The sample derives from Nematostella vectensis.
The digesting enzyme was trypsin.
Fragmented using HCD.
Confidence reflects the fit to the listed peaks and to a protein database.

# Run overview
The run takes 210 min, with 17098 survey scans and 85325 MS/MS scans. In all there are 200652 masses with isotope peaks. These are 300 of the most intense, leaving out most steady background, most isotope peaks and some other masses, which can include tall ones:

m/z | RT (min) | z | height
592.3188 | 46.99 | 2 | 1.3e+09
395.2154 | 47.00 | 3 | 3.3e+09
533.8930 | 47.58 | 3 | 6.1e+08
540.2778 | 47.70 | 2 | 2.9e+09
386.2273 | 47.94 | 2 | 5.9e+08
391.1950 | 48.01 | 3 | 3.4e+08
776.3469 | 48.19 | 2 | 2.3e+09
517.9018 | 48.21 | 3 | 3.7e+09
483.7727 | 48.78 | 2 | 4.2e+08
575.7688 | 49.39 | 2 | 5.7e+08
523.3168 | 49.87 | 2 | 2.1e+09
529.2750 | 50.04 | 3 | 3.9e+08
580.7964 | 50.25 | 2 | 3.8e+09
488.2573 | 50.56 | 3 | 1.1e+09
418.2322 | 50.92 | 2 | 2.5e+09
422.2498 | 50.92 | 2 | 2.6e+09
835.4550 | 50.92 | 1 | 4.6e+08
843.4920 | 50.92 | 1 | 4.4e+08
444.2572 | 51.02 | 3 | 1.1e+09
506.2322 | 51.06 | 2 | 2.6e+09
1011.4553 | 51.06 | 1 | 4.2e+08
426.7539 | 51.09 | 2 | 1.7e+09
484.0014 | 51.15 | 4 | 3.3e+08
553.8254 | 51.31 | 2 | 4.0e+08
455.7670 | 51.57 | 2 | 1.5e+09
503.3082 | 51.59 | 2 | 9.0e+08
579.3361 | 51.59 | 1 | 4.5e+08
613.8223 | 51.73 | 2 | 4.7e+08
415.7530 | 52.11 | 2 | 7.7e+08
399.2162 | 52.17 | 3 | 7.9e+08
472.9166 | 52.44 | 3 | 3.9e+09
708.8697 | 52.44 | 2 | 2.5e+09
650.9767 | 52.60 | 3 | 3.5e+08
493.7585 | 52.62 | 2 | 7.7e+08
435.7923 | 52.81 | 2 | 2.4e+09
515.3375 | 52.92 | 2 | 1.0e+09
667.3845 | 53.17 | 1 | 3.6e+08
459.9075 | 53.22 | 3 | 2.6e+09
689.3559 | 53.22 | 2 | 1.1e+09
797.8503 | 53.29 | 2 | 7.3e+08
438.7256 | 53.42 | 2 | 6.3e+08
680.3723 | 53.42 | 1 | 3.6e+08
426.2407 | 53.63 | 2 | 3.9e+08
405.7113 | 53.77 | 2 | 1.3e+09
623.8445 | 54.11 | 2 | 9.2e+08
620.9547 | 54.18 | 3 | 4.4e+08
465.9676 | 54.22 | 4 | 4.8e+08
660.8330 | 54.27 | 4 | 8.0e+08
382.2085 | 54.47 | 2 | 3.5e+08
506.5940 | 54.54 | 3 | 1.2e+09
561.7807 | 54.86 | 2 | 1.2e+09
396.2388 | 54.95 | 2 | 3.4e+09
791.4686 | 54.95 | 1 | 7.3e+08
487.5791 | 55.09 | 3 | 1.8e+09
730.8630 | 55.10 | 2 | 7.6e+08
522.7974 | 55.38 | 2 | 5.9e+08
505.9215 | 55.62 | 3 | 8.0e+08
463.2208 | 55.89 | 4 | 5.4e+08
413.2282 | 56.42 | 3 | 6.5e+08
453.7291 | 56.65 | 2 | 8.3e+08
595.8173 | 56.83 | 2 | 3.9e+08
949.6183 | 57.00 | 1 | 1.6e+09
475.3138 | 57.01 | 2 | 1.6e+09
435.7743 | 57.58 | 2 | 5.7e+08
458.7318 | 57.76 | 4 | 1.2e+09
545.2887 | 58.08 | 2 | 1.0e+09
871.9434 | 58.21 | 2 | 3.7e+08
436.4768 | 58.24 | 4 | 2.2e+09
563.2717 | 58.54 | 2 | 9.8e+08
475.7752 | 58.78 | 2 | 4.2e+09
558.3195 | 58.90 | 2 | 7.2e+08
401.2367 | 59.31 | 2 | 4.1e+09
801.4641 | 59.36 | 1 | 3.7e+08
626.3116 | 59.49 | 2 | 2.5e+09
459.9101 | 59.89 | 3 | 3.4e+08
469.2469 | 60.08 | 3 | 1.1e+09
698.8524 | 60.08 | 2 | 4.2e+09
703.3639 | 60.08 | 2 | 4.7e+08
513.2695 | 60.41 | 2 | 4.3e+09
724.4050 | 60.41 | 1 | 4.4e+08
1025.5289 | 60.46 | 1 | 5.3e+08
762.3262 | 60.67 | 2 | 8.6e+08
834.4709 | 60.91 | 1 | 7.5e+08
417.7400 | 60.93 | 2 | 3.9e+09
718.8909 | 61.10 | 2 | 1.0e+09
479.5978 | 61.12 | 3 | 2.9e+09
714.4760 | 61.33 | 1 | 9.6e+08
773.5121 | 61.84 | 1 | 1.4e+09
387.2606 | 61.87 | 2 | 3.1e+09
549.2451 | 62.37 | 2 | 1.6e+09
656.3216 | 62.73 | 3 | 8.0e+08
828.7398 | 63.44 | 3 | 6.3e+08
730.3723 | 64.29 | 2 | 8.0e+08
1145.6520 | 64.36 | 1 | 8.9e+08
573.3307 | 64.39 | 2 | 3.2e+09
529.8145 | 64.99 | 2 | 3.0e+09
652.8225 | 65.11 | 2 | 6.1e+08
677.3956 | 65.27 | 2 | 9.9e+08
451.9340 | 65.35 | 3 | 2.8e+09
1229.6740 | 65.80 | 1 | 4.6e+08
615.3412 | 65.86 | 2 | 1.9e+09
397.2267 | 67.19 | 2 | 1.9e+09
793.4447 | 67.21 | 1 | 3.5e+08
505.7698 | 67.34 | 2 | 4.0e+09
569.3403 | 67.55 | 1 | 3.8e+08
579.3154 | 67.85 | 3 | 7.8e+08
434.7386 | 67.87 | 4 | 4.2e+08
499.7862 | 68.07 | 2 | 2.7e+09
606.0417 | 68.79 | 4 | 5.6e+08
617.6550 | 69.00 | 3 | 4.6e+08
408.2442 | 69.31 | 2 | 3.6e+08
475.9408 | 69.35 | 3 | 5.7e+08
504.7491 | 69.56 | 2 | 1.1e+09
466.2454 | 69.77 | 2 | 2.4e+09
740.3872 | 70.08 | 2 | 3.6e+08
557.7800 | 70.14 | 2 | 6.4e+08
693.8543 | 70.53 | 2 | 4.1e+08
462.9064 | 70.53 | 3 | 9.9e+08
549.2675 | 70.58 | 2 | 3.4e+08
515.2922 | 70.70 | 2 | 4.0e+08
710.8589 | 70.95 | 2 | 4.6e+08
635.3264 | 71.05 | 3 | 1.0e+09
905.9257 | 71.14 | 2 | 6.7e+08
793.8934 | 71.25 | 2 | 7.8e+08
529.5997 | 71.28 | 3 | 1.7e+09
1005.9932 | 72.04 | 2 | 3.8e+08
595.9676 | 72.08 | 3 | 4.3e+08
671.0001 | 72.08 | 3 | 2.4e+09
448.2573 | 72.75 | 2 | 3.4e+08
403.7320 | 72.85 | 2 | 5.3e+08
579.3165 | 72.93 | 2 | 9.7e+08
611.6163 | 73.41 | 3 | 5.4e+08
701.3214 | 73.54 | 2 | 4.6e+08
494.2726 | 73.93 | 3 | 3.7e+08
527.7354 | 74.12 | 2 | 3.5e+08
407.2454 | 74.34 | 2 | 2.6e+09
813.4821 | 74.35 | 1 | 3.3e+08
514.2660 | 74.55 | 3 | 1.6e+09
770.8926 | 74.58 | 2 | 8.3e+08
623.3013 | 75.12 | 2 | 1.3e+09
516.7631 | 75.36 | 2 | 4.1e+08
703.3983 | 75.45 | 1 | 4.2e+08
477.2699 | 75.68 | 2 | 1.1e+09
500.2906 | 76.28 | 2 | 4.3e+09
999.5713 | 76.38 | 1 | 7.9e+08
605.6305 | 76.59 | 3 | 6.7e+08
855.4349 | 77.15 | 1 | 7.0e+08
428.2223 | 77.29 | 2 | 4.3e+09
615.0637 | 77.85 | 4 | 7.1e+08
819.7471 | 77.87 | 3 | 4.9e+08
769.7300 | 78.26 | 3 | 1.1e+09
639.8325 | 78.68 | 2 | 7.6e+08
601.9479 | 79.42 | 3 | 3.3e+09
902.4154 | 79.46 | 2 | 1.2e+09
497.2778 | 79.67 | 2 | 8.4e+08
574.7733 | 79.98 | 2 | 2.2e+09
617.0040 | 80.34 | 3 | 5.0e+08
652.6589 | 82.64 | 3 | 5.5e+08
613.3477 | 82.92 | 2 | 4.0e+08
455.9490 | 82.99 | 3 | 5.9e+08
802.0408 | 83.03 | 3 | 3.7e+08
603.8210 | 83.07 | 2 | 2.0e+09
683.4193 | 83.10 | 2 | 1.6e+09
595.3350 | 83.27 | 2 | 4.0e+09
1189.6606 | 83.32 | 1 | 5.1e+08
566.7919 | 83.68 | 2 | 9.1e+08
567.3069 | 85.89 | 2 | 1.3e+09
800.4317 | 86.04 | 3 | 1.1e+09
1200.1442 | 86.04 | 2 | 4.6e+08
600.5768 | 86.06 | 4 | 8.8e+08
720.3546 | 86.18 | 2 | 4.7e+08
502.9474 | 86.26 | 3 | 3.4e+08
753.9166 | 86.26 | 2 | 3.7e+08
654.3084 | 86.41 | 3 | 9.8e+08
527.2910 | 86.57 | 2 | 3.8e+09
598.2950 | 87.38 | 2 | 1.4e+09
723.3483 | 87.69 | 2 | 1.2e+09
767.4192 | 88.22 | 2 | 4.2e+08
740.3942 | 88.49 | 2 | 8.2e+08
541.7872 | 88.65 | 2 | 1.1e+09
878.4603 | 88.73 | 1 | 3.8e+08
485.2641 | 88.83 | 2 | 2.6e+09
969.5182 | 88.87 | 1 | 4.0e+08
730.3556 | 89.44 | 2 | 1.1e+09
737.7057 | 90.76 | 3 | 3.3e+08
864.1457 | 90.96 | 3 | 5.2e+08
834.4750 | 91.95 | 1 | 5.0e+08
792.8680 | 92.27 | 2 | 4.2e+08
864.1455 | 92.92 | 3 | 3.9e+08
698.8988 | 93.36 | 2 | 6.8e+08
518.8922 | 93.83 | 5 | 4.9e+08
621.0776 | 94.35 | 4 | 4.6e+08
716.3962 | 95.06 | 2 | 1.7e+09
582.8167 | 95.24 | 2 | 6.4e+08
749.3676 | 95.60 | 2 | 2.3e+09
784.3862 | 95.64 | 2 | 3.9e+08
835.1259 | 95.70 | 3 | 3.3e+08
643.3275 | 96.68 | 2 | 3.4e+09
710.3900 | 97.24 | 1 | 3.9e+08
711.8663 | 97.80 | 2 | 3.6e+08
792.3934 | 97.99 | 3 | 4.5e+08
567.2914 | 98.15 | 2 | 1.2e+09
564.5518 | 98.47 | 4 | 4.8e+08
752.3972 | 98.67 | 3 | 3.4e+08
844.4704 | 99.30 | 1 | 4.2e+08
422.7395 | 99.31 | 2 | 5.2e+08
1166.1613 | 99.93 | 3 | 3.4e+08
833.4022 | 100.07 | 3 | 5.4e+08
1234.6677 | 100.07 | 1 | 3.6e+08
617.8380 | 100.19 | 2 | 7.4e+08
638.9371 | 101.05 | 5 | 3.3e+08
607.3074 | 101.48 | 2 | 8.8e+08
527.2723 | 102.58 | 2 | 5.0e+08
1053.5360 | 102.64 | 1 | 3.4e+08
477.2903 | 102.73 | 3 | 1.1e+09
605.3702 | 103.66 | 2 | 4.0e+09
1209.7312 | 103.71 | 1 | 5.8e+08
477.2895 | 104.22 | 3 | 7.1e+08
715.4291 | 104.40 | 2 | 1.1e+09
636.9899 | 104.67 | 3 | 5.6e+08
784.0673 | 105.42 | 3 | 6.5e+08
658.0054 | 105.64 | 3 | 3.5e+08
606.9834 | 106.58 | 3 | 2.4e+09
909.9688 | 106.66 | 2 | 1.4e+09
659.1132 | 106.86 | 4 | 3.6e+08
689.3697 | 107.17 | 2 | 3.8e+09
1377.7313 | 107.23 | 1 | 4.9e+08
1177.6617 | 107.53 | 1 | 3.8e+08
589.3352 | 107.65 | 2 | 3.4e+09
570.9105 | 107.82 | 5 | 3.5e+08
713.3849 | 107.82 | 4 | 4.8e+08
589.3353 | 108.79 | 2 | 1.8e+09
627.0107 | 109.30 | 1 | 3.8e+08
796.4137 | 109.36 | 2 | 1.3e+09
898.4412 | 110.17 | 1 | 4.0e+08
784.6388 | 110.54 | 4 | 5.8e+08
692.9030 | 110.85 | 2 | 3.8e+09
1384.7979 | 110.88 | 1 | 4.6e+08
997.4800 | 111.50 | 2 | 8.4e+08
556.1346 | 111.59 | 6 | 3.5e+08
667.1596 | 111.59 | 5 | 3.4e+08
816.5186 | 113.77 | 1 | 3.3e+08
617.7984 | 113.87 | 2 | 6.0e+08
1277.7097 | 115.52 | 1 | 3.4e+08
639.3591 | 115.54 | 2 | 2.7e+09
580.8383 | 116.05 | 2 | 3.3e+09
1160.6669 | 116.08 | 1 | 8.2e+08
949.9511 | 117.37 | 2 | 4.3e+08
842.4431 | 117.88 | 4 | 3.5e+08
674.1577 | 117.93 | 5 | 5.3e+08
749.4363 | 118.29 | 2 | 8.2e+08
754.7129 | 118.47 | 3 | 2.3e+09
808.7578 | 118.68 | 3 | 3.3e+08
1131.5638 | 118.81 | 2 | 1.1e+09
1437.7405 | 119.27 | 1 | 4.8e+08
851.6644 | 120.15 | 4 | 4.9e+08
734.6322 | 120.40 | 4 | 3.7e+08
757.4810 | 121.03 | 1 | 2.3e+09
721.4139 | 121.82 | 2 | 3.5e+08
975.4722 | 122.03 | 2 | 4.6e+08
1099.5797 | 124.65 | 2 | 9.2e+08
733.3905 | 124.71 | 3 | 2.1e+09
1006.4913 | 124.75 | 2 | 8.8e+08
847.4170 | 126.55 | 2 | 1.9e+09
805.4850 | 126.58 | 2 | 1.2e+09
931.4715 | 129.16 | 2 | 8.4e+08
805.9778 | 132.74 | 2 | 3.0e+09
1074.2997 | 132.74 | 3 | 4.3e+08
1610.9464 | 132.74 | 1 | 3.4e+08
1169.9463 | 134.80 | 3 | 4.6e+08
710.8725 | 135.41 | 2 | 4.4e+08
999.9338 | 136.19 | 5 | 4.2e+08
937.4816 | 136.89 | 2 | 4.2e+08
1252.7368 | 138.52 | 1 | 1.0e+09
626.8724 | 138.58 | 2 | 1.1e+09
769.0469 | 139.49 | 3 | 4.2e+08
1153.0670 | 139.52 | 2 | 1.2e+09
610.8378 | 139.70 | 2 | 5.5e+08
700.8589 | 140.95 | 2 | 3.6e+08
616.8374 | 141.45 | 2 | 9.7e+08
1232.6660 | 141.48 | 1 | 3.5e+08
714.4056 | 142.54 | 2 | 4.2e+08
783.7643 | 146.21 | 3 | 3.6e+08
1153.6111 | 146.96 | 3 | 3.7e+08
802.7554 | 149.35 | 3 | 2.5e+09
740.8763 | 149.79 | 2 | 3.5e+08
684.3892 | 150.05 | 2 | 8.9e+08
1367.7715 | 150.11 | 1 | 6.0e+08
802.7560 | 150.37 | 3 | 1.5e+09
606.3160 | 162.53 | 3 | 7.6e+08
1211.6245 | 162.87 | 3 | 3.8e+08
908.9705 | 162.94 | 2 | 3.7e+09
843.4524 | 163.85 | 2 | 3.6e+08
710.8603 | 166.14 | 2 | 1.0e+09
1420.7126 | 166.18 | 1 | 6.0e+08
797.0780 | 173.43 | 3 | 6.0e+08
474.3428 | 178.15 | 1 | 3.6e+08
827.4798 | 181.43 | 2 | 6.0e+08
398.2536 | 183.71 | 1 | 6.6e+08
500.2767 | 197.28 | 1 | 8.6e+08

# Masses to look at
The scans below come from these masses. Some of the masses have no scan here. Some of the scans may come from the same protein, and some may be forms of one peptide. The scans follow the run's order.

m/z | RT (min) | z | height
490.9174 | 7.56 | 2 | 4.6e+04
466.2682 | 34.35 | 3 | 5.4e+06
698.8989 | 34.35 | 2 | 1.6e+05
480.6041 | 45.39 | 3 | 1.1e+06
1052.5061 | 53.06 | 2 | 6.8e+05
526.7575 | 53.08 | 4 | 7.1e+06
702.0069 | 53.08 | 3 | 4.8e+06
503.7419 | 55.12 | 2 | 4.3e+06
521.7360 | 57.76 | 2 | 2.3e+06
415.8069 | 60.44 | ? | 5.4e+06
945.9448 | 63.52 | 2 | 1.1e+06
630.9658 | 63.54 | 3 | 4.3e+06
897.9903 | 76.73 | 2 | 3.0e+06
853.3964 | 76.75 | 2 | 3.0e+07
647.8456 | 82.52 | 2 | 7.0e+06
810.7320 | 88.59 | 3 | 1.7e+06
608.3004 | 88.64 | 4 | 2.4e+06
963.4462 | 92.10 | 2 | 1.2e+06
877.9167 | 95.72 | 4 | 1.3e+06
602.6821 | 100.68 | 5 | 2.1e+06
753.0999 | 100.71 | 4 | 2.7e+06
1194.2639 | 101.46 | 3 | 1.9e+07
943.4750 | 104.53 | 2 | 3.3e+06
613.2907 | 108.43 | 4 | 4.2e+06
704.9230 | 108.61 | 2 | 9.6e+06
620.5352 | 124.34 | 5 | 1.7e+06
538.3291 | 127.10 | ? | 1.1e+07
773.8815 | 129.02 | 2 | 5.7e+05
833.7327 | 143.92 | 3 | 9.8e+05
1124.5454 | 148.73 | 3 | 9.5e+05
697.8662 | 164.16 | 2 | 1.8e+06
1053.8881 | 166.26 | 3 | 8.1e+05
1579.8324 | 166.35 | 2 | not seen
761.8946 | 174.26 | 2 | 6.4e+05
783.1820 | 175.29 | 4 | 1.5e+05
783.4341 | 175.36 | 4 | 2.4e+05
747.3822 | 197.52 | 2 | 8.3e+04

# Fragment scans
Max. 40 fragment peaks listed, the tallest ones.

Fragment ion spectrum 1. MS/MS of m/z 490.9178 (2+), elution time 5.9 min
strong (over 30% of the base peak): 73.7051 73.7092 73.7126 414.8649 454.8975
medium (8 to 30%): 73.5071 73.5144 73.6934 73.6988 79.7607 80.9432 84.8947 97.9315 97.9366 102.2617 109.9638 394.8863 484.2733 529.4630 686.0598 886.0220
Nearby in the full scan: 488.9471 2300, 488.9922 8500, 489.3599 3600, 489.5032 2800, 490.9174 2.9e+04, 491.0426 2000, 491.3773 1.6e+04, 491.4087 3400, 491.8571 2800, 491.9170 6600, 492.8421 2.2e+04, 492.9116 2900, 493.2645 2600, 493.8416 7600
Peak labels: none made
Top candidate: unidentified

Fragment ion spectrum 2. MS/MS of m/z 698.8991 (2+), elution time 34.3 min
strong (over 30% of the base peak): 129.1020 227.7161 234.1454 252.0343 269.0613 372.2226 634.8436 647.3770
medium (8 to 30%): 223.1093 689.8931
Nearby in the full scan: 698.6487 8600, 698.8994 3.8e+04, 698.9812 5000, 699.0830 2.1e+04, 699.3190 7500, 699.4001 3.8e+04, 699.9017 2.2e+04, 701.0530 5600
Peak labels: {"y2": 234.1454, "y6": 647.3770, "y12++": 634.8436, "b3": 372.2226, "y1-H2O": 129.1020, "precursor-H2O++": 689.8931}
Top candidate: KKDHGAITIQASK
ID confidence: probable, 90%

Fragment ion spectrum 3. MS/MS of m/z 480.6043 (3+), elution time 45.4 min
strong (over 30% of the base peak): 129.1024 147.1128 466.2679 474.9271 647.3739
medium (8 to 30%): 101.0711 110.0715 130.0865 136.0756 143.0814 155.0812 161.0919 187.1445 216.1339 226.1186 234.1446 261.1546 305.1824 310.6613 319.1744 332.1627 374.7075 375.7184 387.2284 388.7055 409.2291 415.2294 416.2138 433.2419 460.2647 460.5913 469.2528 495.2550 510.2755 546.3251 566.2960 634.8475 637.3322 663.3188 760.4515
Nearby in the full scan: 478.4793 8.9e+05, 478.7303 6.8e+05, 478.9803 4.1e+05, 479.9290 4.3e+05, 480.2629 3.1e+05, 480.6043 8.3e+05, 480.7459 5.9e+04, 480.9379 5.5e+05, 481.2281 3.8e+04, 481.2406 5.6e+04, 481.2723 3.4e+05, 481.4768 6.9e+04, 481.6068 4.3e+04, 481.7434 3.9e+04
Peak labels: none made
Top candidate: unknown

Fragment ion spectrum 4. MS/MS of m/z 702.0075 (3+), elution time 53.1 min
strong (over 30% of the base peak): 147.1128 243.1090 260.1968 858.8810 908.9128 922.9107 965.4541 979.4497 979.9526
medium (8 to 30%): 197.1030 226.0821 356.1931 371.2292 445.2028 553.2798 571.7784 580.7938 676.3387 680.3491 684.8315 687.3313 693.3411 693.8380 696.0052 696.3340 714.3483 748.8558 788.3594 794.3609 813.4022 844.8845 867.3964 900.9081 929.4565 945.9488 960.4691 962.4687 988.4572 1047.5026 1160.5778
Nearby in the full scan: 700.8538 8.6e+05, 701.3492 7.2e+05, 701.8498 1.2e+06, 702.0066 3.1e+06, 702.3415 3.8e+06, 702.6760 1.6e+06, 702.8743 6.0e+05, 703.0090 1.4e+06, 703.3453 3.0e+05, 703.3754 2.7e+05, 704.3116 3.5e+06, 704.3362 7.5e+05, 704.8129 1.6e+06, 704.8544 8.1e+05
Peak labels: {"y1": 147.1128, "y2": 260.1968, "y8": 962.4687, "y15++": 945.9488, "b6": 788.3594, "b7++": 445.2028, "b9++": 571.7784, "b12++": 714.3483, "b13++": 794.3609, "b14++": 858.8810, "b15++": 922.9107, "b16++": 979.4497, "y3-NH3": 371.2292, "b2-NH3": 197.1030, "precursor-H2O+++": 696.0052, "precursor-NH3+++": 696.3340, "b16++ 13C": 979.9526}
Top candidate: GREWC(cam)VTPRPTSC(cam)EQLK
ID confidence: secure, 99%

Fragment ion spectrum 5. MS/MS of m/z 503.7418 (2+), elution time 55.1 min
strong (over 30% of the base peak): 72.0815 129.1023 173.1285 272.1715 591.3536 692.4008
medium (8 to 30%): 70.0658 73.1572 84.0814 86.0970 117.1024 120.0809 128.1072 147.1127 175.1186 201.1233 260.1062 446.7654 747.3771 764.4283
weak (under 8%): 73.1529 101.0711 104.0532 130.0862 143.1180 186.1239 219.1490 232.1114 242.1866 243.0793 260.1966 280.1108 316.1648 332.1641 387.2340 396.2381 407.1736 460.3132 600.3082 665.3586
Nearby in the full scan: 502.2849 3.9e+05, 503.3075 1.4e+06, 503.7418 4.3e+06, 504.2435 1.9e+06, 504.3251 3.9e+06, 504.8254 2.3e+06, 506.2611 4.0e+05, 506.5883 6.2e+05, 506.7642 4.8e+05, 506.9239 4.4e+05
Peak labels: {"y1": 175.1186, "y2": 272.1715, "y5": 600.3082, "y6": 747.3771, "b2": 260.1062, "b3": 407.1736, "a2": 232.1114, "immonium P": 70.0658, "immonium V": 72.0815, "immonium F": 120.0809}
Top candidate: VC(cam)FVNDPR
ID confidence: secure, 99%

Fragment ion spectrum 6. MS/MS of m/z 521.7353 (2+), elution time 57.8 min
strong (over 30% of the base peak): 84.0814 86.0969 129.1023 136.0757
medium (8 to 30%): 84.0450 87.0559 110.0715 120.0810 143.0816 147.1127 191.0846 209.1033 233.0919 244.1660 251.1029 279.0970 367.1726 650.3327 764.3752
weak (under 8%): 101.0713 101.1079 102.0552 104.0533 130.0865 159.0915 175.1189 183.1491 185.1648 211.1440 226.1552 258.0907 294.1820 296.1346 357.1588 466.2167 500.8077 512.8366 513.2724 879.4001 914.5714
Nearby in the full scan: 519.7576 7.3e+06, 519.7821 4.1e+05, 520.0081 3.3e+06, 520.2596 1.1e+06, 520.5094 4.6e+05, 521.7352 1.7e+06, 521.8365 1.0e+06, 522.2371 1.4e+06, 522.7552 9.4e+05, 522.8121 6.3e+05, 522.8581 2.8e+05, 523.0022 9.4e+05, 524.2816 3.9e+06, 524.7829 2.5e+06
Peak labels: {"y1": 147.1127, "y2": 294.1820, "y5": 650.3327, "y6": 764.3752, "y7": 879.4001, "b2": 279.0970, "y1-H2O": 129.1023, "y1-NH3": 130.0865, "a2": 251.1029, "int(PC(cam))": 258.0907, "int(PC(cam)V)": 357.1588, "immonium K-NH3": 84.0814, "immonium N": 87.0559, "immonium K": 101.1079, "immonium F": 120.0810, "immonium Y": 136.0757}
Top candidate: YDNPC(cam)VFK
ID confidence: secure, 99%

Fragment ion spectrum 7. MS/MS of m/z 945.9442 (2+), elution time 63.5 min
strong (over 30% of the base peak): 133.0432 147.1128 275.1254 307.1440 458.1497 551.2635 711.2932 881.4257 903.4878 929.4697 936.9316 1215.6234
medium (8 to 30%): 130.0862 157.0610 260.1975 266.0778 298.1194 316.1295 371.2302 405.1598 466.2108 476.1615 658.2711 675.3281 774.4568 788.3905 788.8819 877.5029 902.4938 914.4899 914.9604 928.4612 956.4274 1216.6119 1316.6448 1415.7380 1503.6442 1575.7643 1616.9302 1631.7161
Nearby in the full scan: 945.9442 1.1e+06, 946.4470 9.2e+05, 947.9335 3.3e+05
Peak labels: {"y1": 147.1128, "y2": 260.1975, "y10": 1215.6234, "y12": 1415.7380, "y13": 1575.7643, "y13++": 788.3905, "y14++": 881.4257, "b2": 316.1295, "b3": 476.1615, "b12": 1503.6442, "b13": 1631.7161, "y1-NH3": 130.0862, "y3-NH3": 371.2302, "b2-H2O": 298.1194, "b3-H2O": 458.1497, "b5-H2O": 658.2711, "precursor-H2O++": 936.9316, "immonium C(cam)": 133.0432}
Top candidate: EWC(cam)VTPRPTSC(cam)EQLK
ID confidence: secure, 99%

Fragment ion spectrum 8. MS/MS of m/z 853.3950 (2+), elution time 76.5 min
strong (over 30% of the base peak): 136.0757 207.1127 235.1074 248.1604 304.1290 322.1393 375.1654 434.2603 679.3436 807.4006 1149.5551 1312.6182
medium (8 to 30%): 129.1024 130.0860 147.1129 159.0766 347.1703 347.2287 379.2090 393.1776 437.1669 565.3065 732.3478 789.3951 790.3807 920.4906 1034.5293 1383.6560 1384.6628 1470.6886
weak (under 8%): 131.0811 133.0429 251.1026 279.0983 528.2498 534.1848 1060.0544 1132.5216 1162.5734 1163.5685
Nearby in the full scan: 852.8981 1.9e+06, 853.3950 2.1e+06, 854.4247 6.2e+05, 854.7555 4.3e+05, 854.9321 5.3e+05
Peak labels: none made
Top candidate: not identified

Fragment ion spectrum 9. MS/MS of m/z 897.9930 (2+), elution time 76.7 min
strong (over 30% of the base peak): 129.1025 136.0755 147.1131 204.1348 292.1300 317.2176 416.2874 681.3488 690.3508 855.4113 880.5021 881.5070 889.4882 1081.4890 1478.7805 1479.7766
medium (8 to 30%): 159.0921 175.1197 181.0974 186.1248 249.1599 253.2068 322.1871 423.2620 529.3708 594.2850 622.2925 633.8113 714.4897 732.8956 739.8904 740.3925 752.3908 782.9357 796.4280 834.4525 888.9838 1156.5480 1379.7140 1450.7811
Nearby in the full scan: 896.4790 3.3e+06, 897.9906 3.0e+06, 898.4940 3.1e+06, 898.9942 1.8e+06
Peak labels: {"y1": 147.1131, "y2": 204.1348, "y3": 317.2176, "y4": 416.2874, "y5": 529.3708, "y7": 714.4897, "b2": 292.1300, "b8": 1081.4890, "b10++": 633.8113, "b11": 1379.7140, "b11++": 690.3508, "b12": 1478.7805, "b12++": 739.8904, "b13++": 796.4280, "y1-H2O": 129.1025, "y2-H2O": 186.1248, "b11-H2O++": 681.3488, "a12": 1450.7811, "precursor-H2O++": 888.9838, "precursor-NH3++": 889.4882, "immonium Y": 136.0755, "b12 13C": 1479.7766}
Top candidate: YQFLREEDGKLVLGK
ID confidence: secure, 99%

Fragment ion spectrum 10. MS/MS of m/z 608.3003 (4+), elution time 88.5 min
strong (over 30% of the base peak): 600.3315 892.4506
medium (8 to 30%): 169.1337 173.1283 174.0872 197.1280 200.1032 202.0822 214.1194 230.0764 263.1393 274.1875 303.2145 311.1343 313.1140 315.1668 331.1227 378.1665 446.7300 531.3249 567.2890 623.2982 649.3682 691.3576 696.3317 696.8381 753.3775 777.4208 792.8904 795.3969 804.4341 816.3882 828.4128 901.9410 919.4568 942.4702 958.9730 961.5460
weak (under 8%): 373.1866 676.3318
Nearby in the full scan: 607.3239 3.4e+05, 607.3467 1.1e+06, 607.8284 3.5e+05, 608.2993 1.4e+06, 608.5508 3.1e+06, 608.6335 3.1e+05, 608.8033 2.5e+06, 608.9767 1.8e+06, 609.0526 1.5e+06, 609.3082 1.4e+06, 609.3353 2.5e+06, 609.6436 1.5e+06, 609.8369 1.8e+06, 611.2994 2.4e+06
Peak labels: {"y2": 303.2145, "y4": 531.3249, "y5": 691.3576, "y6": 804.4341, "y7": 919.4568, "y13++": 792.8904, "y14++": 828.4128, "y15++": 901.9410, "y16++": 958.9730, "b2": 202.0822, "b3": 315.1668, "a2": 174.0872}
Top candidate: NSLAQNFASNHDVLDLC(cam)IDRK
ID confidence: secure, 99%
Likely interfering peptide: DNTLGVSFVPVEPGEHK, 3+, precursor 608.97. Ions: b2 230.0764, b3 331.1227, y5 567.2890, y6 696.3317, y7 795.3969, y8 892.4506

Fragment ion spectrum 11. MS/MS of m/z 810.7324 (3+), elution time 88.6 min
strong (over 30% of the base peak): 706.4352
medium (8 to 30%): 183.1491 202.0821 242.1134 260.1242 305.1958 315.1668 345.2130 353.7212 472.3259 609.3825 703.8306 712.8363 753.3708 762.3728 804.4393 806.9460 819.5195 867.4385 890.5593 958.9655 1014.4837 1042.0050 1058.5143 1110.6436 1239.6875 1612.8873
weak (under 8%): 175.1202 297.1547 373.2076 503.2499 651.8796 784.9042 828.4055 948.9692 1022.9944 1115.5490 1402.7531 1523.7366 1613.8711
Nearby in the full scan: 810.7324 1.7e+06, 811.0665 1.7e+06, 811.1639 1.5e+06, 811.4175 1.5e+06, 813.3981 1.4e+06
Same neutral mass as scan 10, at another charge and at about the same time. Recurring here: scan 10's b2, b3, y6, y14++ and y16++.
Peak labels: {"y6": 804.4393, "y14++": 828.4055, "y16++": 958.9655, "y17++": 1022.9944, "y18++": 1058.5143, "b2": 202.0821, "b3": 315.1668, "y17-NH3++": 1014.4837, "b3-H2O": 297.1547}
Top candidate: NSLAQNFASNHDVLDLC(cam)IDRK
ID confidence: probable, 90%

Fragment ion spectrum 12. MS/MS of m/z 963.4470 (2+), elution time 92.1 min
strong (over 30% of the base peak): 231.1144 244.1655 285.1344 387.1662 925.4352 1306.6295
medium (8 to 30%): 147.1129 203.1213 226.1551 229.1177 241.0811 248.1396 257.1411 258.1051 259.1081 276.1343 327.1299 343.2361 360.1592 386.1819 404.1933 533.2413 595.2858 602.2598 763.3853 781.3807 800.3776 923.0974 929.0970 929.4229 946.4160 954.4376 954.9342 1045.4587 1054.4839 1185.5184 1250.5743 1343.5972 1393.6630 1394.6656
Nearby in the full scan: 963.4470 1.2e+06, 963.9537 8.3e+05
Peak labels: {"y1": 147.1129, "y2": 244.1655, "y3": 343.2361, "y7": 763.3853, "y12": 1306.6295, "y13": 1393.6630, "b2": 276.1343, "b3": 404.1933, "b4": 533.2413, "y2-H2O": 226.1551, "b2-NH3": 259.1081, "b3-H2O": 386.1819, "b3-NH3": 387.1662, "b5-H2O": 602.2598, "a2": 248.1396, "precursor-H2O++": 954.4376, "precursor-NH3++": 954.9342, "y13 13C": 1394.6656}
Top candidate: QFQESPGNFQGMMTVPK
ID confidence: secure, 99%

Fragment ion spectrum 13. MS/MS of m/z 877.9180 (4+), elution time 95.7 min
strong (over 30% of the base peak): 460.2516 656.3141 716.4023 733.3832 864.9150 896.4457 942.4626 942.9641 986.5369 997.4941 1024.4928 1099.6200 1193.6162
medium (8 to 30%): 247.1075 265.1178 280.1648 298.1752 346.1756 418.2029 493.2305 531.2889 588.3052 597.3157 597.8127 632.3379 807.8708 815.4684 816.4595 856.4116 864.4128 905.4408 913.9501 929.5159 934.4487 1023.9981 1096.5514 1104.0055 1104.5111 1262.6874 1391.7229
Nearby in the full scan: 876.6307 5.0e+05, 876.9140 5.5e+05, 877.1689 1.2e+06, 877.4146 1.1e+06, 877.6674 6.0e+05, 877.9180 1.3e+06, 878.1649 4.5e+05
Peak labels: {"y7": 716.4023, "y8": 815.4684, "y9": 929.5159, "y10": 986.5369, "y11": 1099.6200, "y12": 1262.6874, "y13": 1391.7229, "y17-H2O++": 942.4626, "y17-NH3++": 942.9641, "int(YTVE)": 493.2305}
Top candidate: VC(cam)FVNDPRN(deam)PYDKM(ox)YTVEYLGNVTNGGLVR isolated at M+1
ID confidence: outside chance, 25%
Competing matches: VC(cam)FVN(deam)DPRNPYDKM(ox)YTVEYLGNVTNGGLVR isolated at M+1 - outside chance, 25%; VC(cam)FVNDPRNPYDKM(ox)YTVEYLGNVTNGGLVR isolated at M+2 - outside chance, 5%
Either deamidation, or the instrument picked a heavier isotope.

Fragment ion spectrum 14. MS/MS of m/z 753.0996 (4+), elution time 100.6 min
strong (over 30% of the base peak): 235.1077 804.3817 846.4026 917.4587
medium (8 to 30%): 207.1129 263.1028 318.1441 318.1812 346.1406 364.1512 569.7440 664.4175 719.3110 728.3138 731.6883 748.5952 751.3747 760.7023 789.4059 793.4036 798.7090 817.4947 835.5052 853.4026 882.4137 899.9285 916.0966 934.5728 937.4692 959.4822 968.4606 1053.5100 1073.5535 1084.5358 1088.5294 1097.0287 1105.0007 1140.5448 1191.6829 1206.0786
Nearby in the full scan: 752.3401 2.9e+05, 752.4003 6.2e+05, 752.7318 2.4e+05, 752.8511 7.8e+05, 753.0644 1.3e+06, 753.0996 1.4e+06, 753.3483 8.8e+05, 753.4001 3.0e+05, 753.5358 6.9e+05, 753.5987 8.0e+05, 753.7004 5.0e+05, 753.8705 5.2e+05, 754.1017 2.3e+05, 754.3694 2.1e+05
Peak labels: {"y15++": 899.9285, "y16++": 968.4606, "y18++": 1053.5100, "y19++": 1097.0287, "y19+++": 731.6883, "y20++": 1140.5448, "y20+++": 760.7023, "y21++": 1206.0786, "y21+++": 804.3817, "y22+++": 853.4026, "y23+++": 882.4137, "y24+++": 916.0966, "b2": 263.1028, "b3": 364.1512, "y19-NH3++": 1088.5294, "b3-H2O": 346.1406, "a2": 235.1077, "precursor-NH3++++": 748.5952}
Top candidate: DFTSFMSSGIHAEGEKYQFLREEDGK isolated at M+1
ID confidence: probable, 90%

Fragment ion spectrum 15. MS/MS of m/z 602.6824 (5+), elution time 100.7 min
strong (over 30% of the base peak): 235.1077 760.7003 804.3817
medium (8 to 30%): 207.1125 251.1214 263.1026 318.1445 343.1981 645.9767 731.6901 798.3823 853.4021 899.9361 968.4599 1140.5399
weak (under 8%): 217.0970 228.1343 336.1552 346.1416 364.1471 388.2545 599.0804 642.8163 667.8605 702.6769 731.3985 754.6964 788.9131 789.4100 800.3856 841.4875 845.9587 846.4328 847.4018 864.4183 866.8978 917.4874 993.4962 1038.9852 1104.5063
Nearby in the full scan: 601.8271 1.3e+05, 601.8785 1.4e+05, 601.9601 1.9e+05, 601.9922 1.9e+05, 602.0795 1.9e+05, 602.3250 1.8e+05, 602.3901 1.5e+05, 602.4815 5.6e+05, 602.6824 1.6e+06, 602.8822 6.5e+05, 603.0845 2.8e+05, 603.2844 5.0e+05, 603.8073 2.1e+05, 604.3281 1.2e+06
Peak labels: {"y7": 846.4328, "y8": 993.4962, "y10++": 642.8163, "y14++": 864.4183, "y15++": 899.9361, "y16++": 968.4599, "y16+++": 645.9767, "y18+++": 702.6769, "y19+++": 731.6901, "y20++": 1140.5399, "y20+++": 760.7003, "y21+++": 804.3817, "y22+++": 853.4021, "b2": 263.1026, "b3": 364.1471, "b3-H2O": 346.1416, "a2": 235.1077, "a3": 336.1552, "precursor-NH3^5": 599.0804}
Top candidate: DFTSFMSSGIHAEGEKYQFLREEDGK isolated at M+1
ID confidence: secure, 99%

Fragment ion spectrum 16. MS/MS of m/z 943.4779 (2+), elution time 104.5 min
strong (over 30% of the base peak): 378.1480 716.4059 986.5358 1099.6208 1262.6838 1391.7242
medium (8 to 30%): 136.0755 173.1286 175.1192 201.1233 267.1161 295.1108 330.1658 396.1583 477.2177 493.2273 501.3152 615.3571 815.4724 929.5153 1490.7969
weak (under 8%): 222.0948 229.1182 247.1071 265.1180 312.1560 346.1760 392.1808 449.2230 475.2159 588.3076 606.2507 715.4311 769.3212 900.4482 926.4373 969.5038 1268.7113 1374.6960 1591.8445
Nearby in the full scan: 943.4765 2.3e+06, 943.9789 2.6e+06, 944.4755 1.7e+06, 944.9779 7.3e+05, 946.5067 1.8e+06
Peak labels: {"y1": 175.1192, "y5": 501.3152, "y6": 615.3571, "y7": 716.4059, "y8": 815.4724, "y9": 929.5153, "y10": 986.5358, "y11": 1099.6208, "y12": 1262.6838, "y13": 1391.7242, "y14": 1490.7969, "y15": 1591.8445, "b2": 295.1108, "b3": 396.1583, "y10-NH3": 969.5038, "y13-NH3": 1374.6960, "b3-H2O": 378.1480, "b4-H2O": 477.2177, "b6-H2O": 769.3212, "a2": 267.1161, "int(TV-CO)": 173.1286, "int(TV)": 201.1233, "int(VE)": 229.1182, "int(YT-H2O)": 247.1071, "int(YT)": 265.1180, "int(TVE-H2O)": 312.1560, "int(TVE)": 330.1658, "int(VEY)": 392.1808, "int(YTVE)": 493.2273, "immonium Y": 136.0755}
Top candidate: MYTVEYLGNVTNGGLVR
ID confidence: secure, 99%

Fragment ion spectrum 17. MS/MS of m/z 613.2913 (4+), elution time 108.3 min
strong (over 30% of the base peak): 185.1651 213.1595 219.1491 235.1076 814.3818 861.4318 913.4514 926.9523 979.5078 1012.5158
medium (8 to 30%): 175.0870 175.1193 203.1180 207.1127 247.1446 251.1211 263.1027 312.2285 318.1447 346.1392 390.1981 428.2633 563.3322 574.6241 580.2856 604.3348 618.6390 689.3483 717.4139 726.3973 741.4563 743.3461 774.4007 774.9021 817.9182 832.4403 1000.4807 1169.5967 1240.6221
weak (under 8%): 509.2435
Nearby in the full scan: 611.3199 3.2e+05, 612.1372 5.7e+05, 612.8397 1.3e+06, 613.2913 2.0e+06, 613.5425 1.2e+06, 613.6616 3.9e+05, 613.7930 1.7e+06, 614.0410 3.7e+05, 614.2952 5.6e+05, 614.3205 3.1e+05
Peak labels: {"y1": 175.1193, "y4": 563.3322, "y5": 726.3973, "y9": 1169.5967, "y10": 1240.6221, "y11++": 689.3483, "y13++": 774.4007, "y14++": 817.9182, "y15++": 861.4318, "y15+++": 574.6241, "y16++": 926.9523, "y17++": 1000.4807, "b2": 263.1027, "b3-H2O": 346.1392, "a2": 235.1076, "y13++ 13C": 774.9021}
Top candidate: DFTSFMSSGIHAEGEKYQFLR
ID confidence: secure, 99%

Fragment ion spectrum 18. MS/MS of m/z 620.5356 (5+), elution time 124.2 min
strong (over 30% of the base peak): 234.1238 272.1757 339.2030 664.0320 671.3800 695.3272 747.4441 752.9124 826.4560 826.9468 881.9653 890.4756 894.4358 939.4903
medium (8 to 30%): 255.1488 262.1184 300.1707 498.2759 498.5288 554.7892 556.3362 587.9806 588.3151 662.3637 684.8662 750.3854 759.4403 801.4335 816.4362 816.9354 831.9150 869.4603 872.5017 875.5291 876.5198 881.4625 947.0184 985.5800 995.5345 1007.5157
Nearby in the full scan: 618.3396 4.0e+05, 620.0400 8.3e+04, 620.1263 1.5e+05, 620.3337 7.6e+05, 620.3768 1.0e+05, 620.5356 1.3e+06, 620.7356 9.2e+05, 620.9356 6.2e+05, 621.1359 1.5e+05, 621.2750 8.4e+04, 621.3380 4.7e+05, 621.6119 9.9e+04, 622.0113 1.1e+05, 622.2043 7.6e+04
Peak labels: {"y6": 747.4441, "y7": 875.5291, "y9++": 556.3362, "y11++": 671.3800, "y12++": 752.9124, "y13++": 826.4560, "y14++": 890.4756, "y15++": 947.0184, "y16++": 995.5345, "y16+++": 664.0320, "b2": 262.1184, "b7": 894.4358, "b8": 1007.5157, "b9++": 554.7892, "y14-H2O++": 881.4625, "y14-NH3++": 881.9653, "a2": 234.1238, "int(PLQ)": 339.2030, "int(PLQFYT)": 750.3854}
Top candidate: NFFKLEDITPLQFYTEHVKPLYNIK isolated at M+1
ID confidence: secure, 99%

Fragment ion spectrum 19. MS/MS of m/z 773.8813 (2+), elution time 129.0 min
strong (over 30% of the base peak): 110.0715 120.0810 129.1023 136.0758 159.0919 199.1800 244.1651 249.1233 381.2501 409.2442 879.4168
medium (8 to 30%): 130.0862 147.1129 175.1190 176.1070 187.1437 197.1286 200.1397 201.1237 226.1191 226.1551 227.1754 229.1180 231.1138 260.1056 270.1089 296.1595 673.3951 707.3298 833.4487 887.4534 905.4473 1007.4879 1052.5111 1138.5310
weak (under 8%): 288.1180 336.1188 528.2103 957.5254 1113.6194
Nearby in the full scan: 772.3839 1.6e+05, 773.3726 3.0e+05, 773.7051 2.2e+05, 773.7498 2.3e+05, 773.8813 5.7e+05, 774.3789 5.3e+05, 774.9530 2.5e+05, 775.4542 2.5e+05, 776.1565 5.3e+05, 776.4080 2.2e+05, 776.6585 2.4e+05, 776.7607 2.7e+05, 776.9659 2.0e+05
Peak labels: {"y1": 147.1129, "y2": 244.1651, "y6": 707.3298, "y8": 879.4168, "y9": 1007.4879, "y10": 1138.5310, "b3": 296.1595, "b4": 409.2442, "y1-H2O": 129.1023, "y1-NH3": 130.0862, "y2-H2O": 226.1551, "a2": 197.1286, "a4": 381.2501, "immonium F": 120.0810}
Top candidate: (pyro)-QLALMQTAFNSDPK
ID confidence: secure, 99%

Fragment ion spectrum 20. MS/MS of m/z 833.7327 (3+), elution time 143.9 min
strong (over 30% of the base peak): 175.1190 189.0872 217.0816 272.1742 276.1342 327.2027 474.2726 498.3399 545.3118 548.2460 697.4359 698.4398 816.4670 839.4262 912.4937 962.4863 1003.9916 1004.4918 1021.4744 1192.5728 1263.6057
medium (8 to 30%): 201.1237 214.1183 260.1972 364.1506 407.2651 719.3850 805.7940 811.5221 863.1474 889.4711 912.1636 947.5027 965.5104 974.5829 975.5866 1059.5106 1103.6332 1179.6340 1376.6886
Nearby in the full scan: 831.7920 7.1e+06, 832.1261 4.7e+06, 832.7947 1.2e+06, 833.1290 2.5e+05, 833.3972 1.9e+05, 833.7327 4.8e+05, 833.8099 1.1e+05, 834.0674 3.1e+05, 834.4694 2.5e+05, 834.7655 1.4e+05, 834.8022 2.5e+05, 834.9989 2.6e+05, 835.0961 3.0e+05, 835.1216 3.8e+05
Peak labels: {"y2": 260.1972, "y3": 407.2651, "y8": 962.4863, "y10": 1192.5728, "y11": 1263.6057, "y12": 1376.6886, "y15++": 839.4262, "y18++": 1003.9916, "b2": 217.0816, "b3": 364.1506, "y19-NH3++": 1059.5106, "a2": 189.0872, "y18++ 13C": 1004.4918}
Top candidate: TDFQDDVTSLLATEHTAMDFLK isolated at M+1
ID confidence: probable, 90%

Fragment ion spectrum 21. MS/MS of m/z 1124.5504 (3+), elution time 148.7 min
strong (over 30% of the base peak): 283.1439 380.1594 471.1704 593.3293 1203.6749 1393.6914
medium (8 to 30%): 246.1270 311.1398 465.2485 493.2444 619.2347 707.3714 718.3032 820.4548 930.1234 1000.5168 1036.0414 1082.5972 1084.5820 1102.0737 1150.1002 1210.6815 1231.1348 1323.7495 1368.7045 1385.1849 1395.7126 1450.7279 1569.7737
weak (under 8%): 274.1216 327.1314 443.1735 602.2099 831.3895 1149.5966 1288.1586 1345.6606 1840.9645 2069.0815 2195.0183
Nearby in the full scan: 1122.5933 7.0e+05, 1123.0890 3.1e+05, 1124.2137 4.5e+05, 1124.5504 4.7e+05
Peak labels: {"y5": 593.3293, "y6": 707.3714, "y7": 820.4548, "y9": 1082.5972, "y10": 1210.6815, "y16": 1840.9645, "y18": 2069.0815, "y19++": 1084.5820, "y24++": 1393.6914, "b2": 311.1398, "b3": 471.1704, "y24-NH3++": 1385.1849, "a2": 283.1439, "a3": 443.1735, "int(C(cam)L-CO)": 246.1270, "int(C(cam)L)": 274.1216, "int(PDN)": 327.1314, "int(PDNYE)": 619.2347, "int(PDNYEV)": 718.3032}
Top candidate: FYC(cam)LPDNYEVIDSSLDDIKYVLNPTFTK isolated at M+2
ID confidence: probable, 85%
Competing matches: FYC(cam)LPDN(deam)YEVIDSSLDDIKYVLNPTFTK isolated at M+1 - outside chance, 5%
Either deamidation, or the instrument picked a heavier isotope.

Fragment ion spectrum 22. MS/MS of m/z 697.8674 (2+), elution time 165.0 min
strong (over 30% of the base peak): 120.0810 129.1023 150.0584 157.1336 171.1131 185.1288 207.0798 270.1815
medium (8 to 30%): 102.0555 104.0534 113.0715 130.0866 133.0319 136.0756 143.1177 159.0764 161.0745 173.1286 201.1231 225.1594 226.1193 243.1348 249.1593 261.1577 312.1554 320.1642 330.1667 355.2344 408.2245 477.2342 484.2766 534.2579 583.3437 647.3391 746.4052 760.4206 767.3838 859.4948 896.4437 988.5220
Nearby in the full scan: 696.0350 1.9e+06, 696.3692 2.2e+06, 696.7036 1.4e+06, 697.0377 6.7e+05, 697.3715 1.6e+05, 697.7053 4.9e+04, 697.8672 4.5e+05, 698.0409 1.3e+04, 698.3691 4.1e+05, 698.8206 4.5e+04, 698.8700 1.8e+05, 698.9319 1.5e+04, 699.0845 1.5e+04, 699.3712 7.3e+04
Peak labels: {"y1": 150.0584, "y2": 207.0798, "y3": 320.1642, "b2": 171.1131, "b3": 270.1815, "b6": 583.3437, "b7": 746.4052, "b8": 859.4948, "a2": 143.1177, "int(IA-CO)": 157.1336, "int(SL-CO)": 173.1286, "int(IA)": 185.1288, "int(SL)": 201.1231, "int(LE)": 243.1348, "int(LES-H2O)": 312.1554, "int(LES)": 330.1667, "int(AVIA)": 355.2344, "int(IAEY)": 477.2342, "immonium E": 102.0555, "immonium M": 104.0534, "immonium Y": 136.0756}
Top candidate: VAVIAEYLESLGM
ID confidence: secure, 99%

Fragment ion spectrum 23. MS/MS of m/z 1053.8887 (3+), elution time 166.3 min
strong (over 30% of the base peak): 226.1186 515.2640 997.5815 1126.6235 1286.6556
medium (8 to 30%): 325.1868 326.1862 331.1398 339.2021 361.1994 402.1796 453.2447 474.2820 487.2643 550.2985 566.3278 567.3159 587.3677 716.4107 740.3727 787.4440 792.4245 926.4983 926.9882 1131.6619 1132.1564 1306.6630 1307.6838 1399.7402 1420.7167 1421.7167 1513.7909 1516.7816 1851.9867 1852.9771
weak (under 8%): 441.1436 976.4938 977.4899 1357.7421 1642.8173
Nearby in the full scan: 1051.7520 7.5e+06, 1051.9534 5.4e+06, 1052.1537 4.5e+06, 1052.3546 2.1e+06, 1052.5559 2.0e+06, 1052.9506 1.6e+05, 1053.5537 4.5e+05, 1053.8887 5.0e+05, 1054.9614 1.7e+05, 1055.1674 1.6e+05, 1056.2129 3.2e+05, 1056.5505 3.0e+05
Peak labels: {"y2": 361.1994, "y3": 474.2820, "y4": 587.3677, "y5": 716.4107, "y6": 787.4440, "y8": 997.5815, "y9": 1126.6235, "y10": 1286.6556, "y11": 1399.7402, "y12": 1513.7909, "y15": 1851.9867, "y15++": 926.4983, "b5": 515.2640, "b7": 740.3727, "b12": 1306.6630, "a5": 487.2643, "int(PQ)": 226.1186, "int(PQV)": 325.1868, "int(SGW)": 331.1398, "int(PLQ)": 339.2021, "int(QPQV)": 453.2447, "int(PQPQV)": 550.2985, "int(PLQNL)": 566.3278, "int(PQVLE)": 567.3159, "y15 13C": 1852.9771}
Top candidate: ALSGWPQPQVLEPLQNLC(cam)EPLAELLWR isolated at M+2
ID confidence: favoured, 80%
Competing matches: ALSGWPQPQVLEPLQ(deam)NLC(cam)EPLAELLWR isolated at M+1 - outside chance, 15%
Either deamidation, or the instrument picked a heavier isotope.

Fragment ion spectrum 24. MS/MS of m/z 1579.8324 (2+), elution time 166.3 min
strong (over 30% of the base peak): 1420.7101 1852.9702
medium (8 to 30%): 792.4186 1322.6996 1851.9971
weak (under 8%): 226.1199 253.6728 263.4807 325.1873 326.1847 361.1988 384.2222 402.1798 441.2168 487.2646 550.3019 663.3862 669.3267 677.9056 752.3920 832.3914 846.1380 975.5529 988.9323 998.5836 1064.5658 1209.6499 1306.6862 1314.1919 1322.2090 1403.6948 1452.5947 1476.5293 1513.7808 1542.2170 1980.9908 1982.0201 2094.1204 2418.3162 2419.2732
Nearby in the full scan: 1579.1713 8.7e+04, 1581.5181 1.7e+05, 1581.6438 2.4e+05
Peak labels: {"y2": 361.1988, "y12": 1513.7808, "y15": 1851.9971, "y16": 1980.9908, "y17": 2094.1204, "y20": 2418.3162, "y20++": 1209.6499, "y22++": 1322.2090, "b10": 1064.5658, "b12": 1306.6862, "int(PQV)": 325.1873, "int(PQPQV)": 550.3019, "int(PQPQVL)": 663.3862, "y22++ 13C": 1322.6996}
Top candidate: ALSGWPQPQVLEPLQNLC(cam)EPLAELLWR isolated at M+1
ID confidence: probable, 90%

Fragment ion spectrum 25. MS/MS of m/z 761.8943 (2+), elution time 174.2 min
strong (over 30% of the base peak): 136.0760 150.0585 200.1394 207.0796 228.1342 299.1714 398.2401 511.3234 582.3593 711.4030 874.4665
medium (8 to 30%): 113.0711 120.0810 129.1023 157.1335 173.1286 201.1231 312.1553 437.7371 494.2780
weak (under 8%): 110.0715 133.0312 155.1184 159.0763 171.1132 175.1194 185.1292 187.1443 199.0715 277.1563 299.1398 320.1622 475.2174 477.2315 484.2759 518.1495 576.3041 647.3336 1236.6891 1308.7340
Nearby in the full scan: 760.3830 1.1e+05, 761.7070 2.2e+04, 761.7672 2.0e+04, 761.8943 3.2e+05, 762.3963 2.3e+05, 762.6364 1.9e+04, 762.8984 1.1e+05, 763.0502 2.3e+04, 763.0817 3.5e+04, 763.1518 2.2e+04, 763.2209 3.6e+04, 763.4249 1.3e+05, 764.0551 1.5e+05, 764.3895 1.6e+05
Compared with scan 22, this peptide measures about 128.05 Da heavier. The peaks in common include that scan's y1, y2 and y3. Moved by the same mass: that scan's b2 to 299.1714 (b3 here), b3 to 398.2401 (b4 here), b6 to 711.4030 (b7 here), b7 to 874.4665 (b8 here).
Peak labels: {"y1": 150.0585, "y2": 207.0796, "y3": 320.1622, "b2": 228.1342, "b3": 299.1714, "b4": 398.2401, "b5": 511.3234, "b6": 582.3593, "b7": 711.4030, "b8": 874.4665, "a2": 200.1394, "int(IA-CO)": 157.1335, "int(VA)": 171.1132, "int(SL-CO)": 173.1286, "int(IA)": 185.1292, "int(SL)": 201.1231, "int(YL)": 277.1563, "int(IAEY)": 477.2315, "immonium Y": 136.0760}
Top candidate: (cam)-AVAVIAEYLESLGM
ID confidence: favoured, 75%

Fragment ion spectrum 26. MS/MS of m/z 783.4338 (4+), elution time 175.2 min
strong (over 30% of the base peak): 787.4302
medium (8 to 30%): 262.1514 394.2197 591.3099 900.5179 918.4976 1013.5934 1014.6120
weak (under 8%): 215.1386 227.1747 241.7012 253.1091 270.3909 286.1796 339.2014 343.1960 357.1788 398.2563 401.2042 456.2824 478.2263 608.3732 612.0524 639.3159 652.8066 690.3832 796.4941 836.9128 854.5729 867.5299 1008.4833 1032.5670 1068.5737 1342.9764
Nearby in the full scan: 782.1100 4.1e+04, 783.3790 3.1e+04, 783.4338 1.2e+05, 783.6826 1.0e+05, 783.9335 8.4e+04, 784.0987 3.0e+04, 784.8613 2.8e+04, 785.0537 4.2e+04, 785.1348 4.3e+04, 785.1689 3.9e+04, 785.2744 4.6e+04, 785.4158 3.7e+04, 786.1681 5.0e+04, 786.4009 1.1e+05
Peak labels: none made
Top candidate: unassigned

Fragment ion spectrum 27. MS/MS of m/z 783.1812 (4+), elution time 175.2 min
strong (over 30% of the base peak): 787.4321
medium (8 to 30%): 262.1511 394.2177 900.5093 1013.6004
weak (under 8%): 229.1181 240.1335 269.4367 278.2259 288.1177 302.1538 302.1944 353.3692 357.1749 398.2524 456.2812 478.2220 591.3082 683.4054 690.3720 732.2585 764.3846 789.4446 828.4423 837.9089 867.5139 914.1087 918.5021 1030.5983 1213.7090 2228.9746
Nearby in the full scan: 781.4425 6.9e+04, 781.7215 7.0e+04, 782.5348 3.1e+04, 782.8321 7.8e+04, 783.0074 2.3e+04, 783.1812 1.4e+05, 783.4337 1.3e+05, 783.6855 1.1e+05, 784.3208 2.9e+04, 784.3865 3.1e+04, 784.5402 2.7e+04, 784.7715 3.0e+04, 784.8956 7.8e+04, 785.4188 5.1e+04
Peak labels: none made
Top candidate: unidentified

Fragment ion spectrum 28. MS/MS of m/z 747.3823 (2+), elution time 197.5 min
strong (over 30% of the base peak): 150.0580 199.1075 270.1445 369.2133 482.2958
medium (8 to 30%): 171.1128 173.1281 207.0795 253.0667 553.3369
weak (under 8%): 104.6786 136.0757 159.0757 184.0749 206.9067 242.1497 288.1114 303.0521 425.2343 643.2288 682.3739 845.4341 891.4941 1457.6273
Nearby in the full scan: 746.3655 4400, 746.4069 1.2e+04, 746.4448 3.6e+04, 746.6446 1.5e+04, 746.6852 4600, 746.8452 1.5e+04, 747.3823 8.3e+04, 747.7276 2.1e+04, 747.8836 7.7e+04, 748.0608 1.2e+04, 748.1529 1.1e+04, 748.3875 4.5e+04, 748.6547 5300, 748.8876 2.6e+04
Relative to scan 22, this peptide measures about 99.03 Da heavier. The peaks in common include that scan's y1 and y2. Moved by the same mass: scan 22's b2 to 270.1445 (b3 here), b3 to 369.2133 (b4 here), b6 to 682.3739 (b7 here), b7 to 845.4341 (b8 here).
Peak labels: {"y1": 150.0580, "y2": 207.0795, "b2": 199.1075, "b3": 270.1445, "b4": 369.2133, "b5": 482.2958, "b6": 553.3369, "b7": 682.3739, "b8": 845.4341, "a2": 171.1128, "a3": 242.1497, "immonium Y": 136.0757}
Top candidate: (fo)-AVAVIAEYLESLGM
ID confidence: probable, 90%

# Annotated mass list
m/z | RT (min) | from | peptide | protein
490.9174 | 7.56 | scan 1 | unassigned | -
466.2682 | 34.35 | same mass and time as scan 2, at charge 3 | KKDHGAITIQASK | Profilin (A7SQ65)
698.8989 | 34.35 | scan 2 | KKDHGAITIQASK | Profilin (A7SQ65)
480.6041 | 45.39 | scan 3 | unassigned | -
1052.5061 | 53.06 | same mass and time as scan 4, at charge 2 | GREWC(cam)VTPRPTSC(cam)EQLK | Kazal-like domain-containing protein (A7S1Y8)
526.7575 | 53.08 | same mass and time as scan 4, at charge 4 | GREWC(cam)VTPRPTSC(cam)EQLK | Kazal-like domain-containing protein (A7S1Y8)
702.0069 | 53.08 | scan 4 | GREWC(cam)VTPRPTSC(cam)EQLK | Kazal-like domain-containing protein (A7S1Y8)
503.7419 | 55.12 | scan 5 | VC(cam)FVNDPR | Bleomycin hydrolase (A7RM23)
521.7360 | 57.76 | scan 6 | YDNPC(cam)VFK | Kazal-like domain-containing protein (A7S1Y8)
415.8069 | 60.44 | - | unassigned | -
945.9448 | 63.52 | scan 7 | EWC(cam)VTPRPTSC(cam)EQLK | Kazal-like domain-containing protein (A7S1Y8)
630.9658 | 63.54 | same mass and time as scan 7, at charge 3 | EWC(cam)VTPRPTSC(cam)EQLK | Kazal-like domain-containing protein (A7S1Y8)
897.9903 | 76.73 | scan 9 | YQFLREEDGKLVLGK | Profilin (A7SQ65)
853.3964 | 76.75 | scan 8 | unassigned | -
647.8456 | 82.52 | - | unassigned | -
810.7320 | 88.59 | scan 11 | NSLAQNFASNHDVLDLC(cam)IDRK | Bleomycin hydrolase (A7RM23)
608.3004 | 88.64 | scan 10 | NSLAQNFASNHDVLDLC(cam)IDRK | Bleomycin hydrolase (A7RM23)
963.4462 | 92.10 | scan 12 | QFQESPGNFQGMMTVPK | Signal transducer and activator of transcription (A7S084)
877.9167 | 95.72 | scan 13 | VC(cam)FVNDPRN(deam)PYDKM(ox)YTVEYLGNVTNGGLVR isolated at M+1 (only a guess) | Bleomycin hydrolase (A7RM23), if the peptide is right
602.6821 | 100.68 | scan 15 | DFTSFMSSGIHAEGEKYQFLREEDGK isolated at M+1 | Profilin (A7SQ65)
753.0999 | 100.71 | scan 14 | DFTSFMSSGIHAEGEKYQFLREEDGK isolated at M+1 | Profilin (A7SQ65)
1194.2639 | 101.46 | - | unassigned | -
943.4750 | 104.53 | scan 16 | MYTVEYLGNVTNGGLVR | Bleomycin hydrolase (A7RM23)
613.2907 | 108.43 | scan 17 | DFTSFMSSGIHAEGEKYQFLR | Profilin (A7SQ65)
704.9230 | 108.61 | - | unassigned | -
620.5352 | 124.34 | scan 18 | NFFKLEDITPLQFYTEHVKPLYNIK isolated at M+1 | Bleomycin hydrolase (A7RM23)
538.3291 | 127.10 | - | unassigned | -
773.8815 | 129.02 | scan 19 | (pyro)-QLALMQTAFNSDPK | Bleomycin hydrolase (A7RM23)
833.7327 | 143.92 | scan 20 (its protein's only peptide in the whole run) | TDFQDDVTSLLATEHTAMDFLK isolated at M+1 | PID domain-containing protein (A7S2P5) (rests on one peptide)
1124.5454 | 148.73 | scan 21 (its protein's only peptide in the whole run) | FYC(cam)LPDNYEVIDSSLDDIKYVLNPTFTK isolated at M+2 | Ubiquitin carboxyl-terminal hydrolase 39 (A7RU34) (rests on one peptide)
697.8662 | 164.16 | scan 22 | VAVIAEYLESLGM | Profilin (A7SQ65)
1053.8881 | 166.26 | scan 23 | ALSGWPQPQVLEPLQNLC(cam)EPLAELLWR isolated at M+2 (uncertain) | Signal transducer and activator of transcription (A7S084)
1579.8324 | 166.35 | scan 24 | ALSGWPQPQVLEPLQNLC(cam)EPLAELLWR isolated at M+1 | Signal transducer and activator of transcription (A7S084)
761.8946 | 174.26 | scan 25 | (cam)-AVAVIAEYLESLGM (uncertain) | Profilin (A7SQ65), if the peptide is right
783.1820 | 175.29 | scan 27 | unassigned | -
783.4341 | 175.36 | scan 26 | unassigned | -
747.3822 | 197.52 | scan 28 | (fo)-AVAVIAEYLESLGM | Profilin (A7SQ65)

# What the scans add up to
- Scans 2, 9, 14, 15, 17, 22 and 28: 6 peptides of Profilin (NEMVEDRAFT_v1g246711, A7SQ65). These scans cover residues 64-107 and 127-140 of its 140 residues. Scan 25 may belong here too.
- Scans 4, 6 and 7: 3 peptides of Kazal-like domain-containing protein (NEMVEDRAFT_v1g205537, A7S1Y8). These scans cover residues 199-206 and 402-418 of its 541 residues.
- Scans 5, 10, 11, 16, 18 and 19: 5 peptides of Bleomycin hydrolase (NEMVEDRAFT_v1g86594, A7RM23). These scans cover residues 14-48, 244-268, 271-278 and 284-300 of its 474 residues. Scan 13 may belong here too.
- Scans 12, 23 and 24: 2 peptides of Signal transducer and activator of transcription (NEMVEDRAFT_v1g241935, A7S084). These scans cover residues 79-95 and 286-312 of its 833 residues.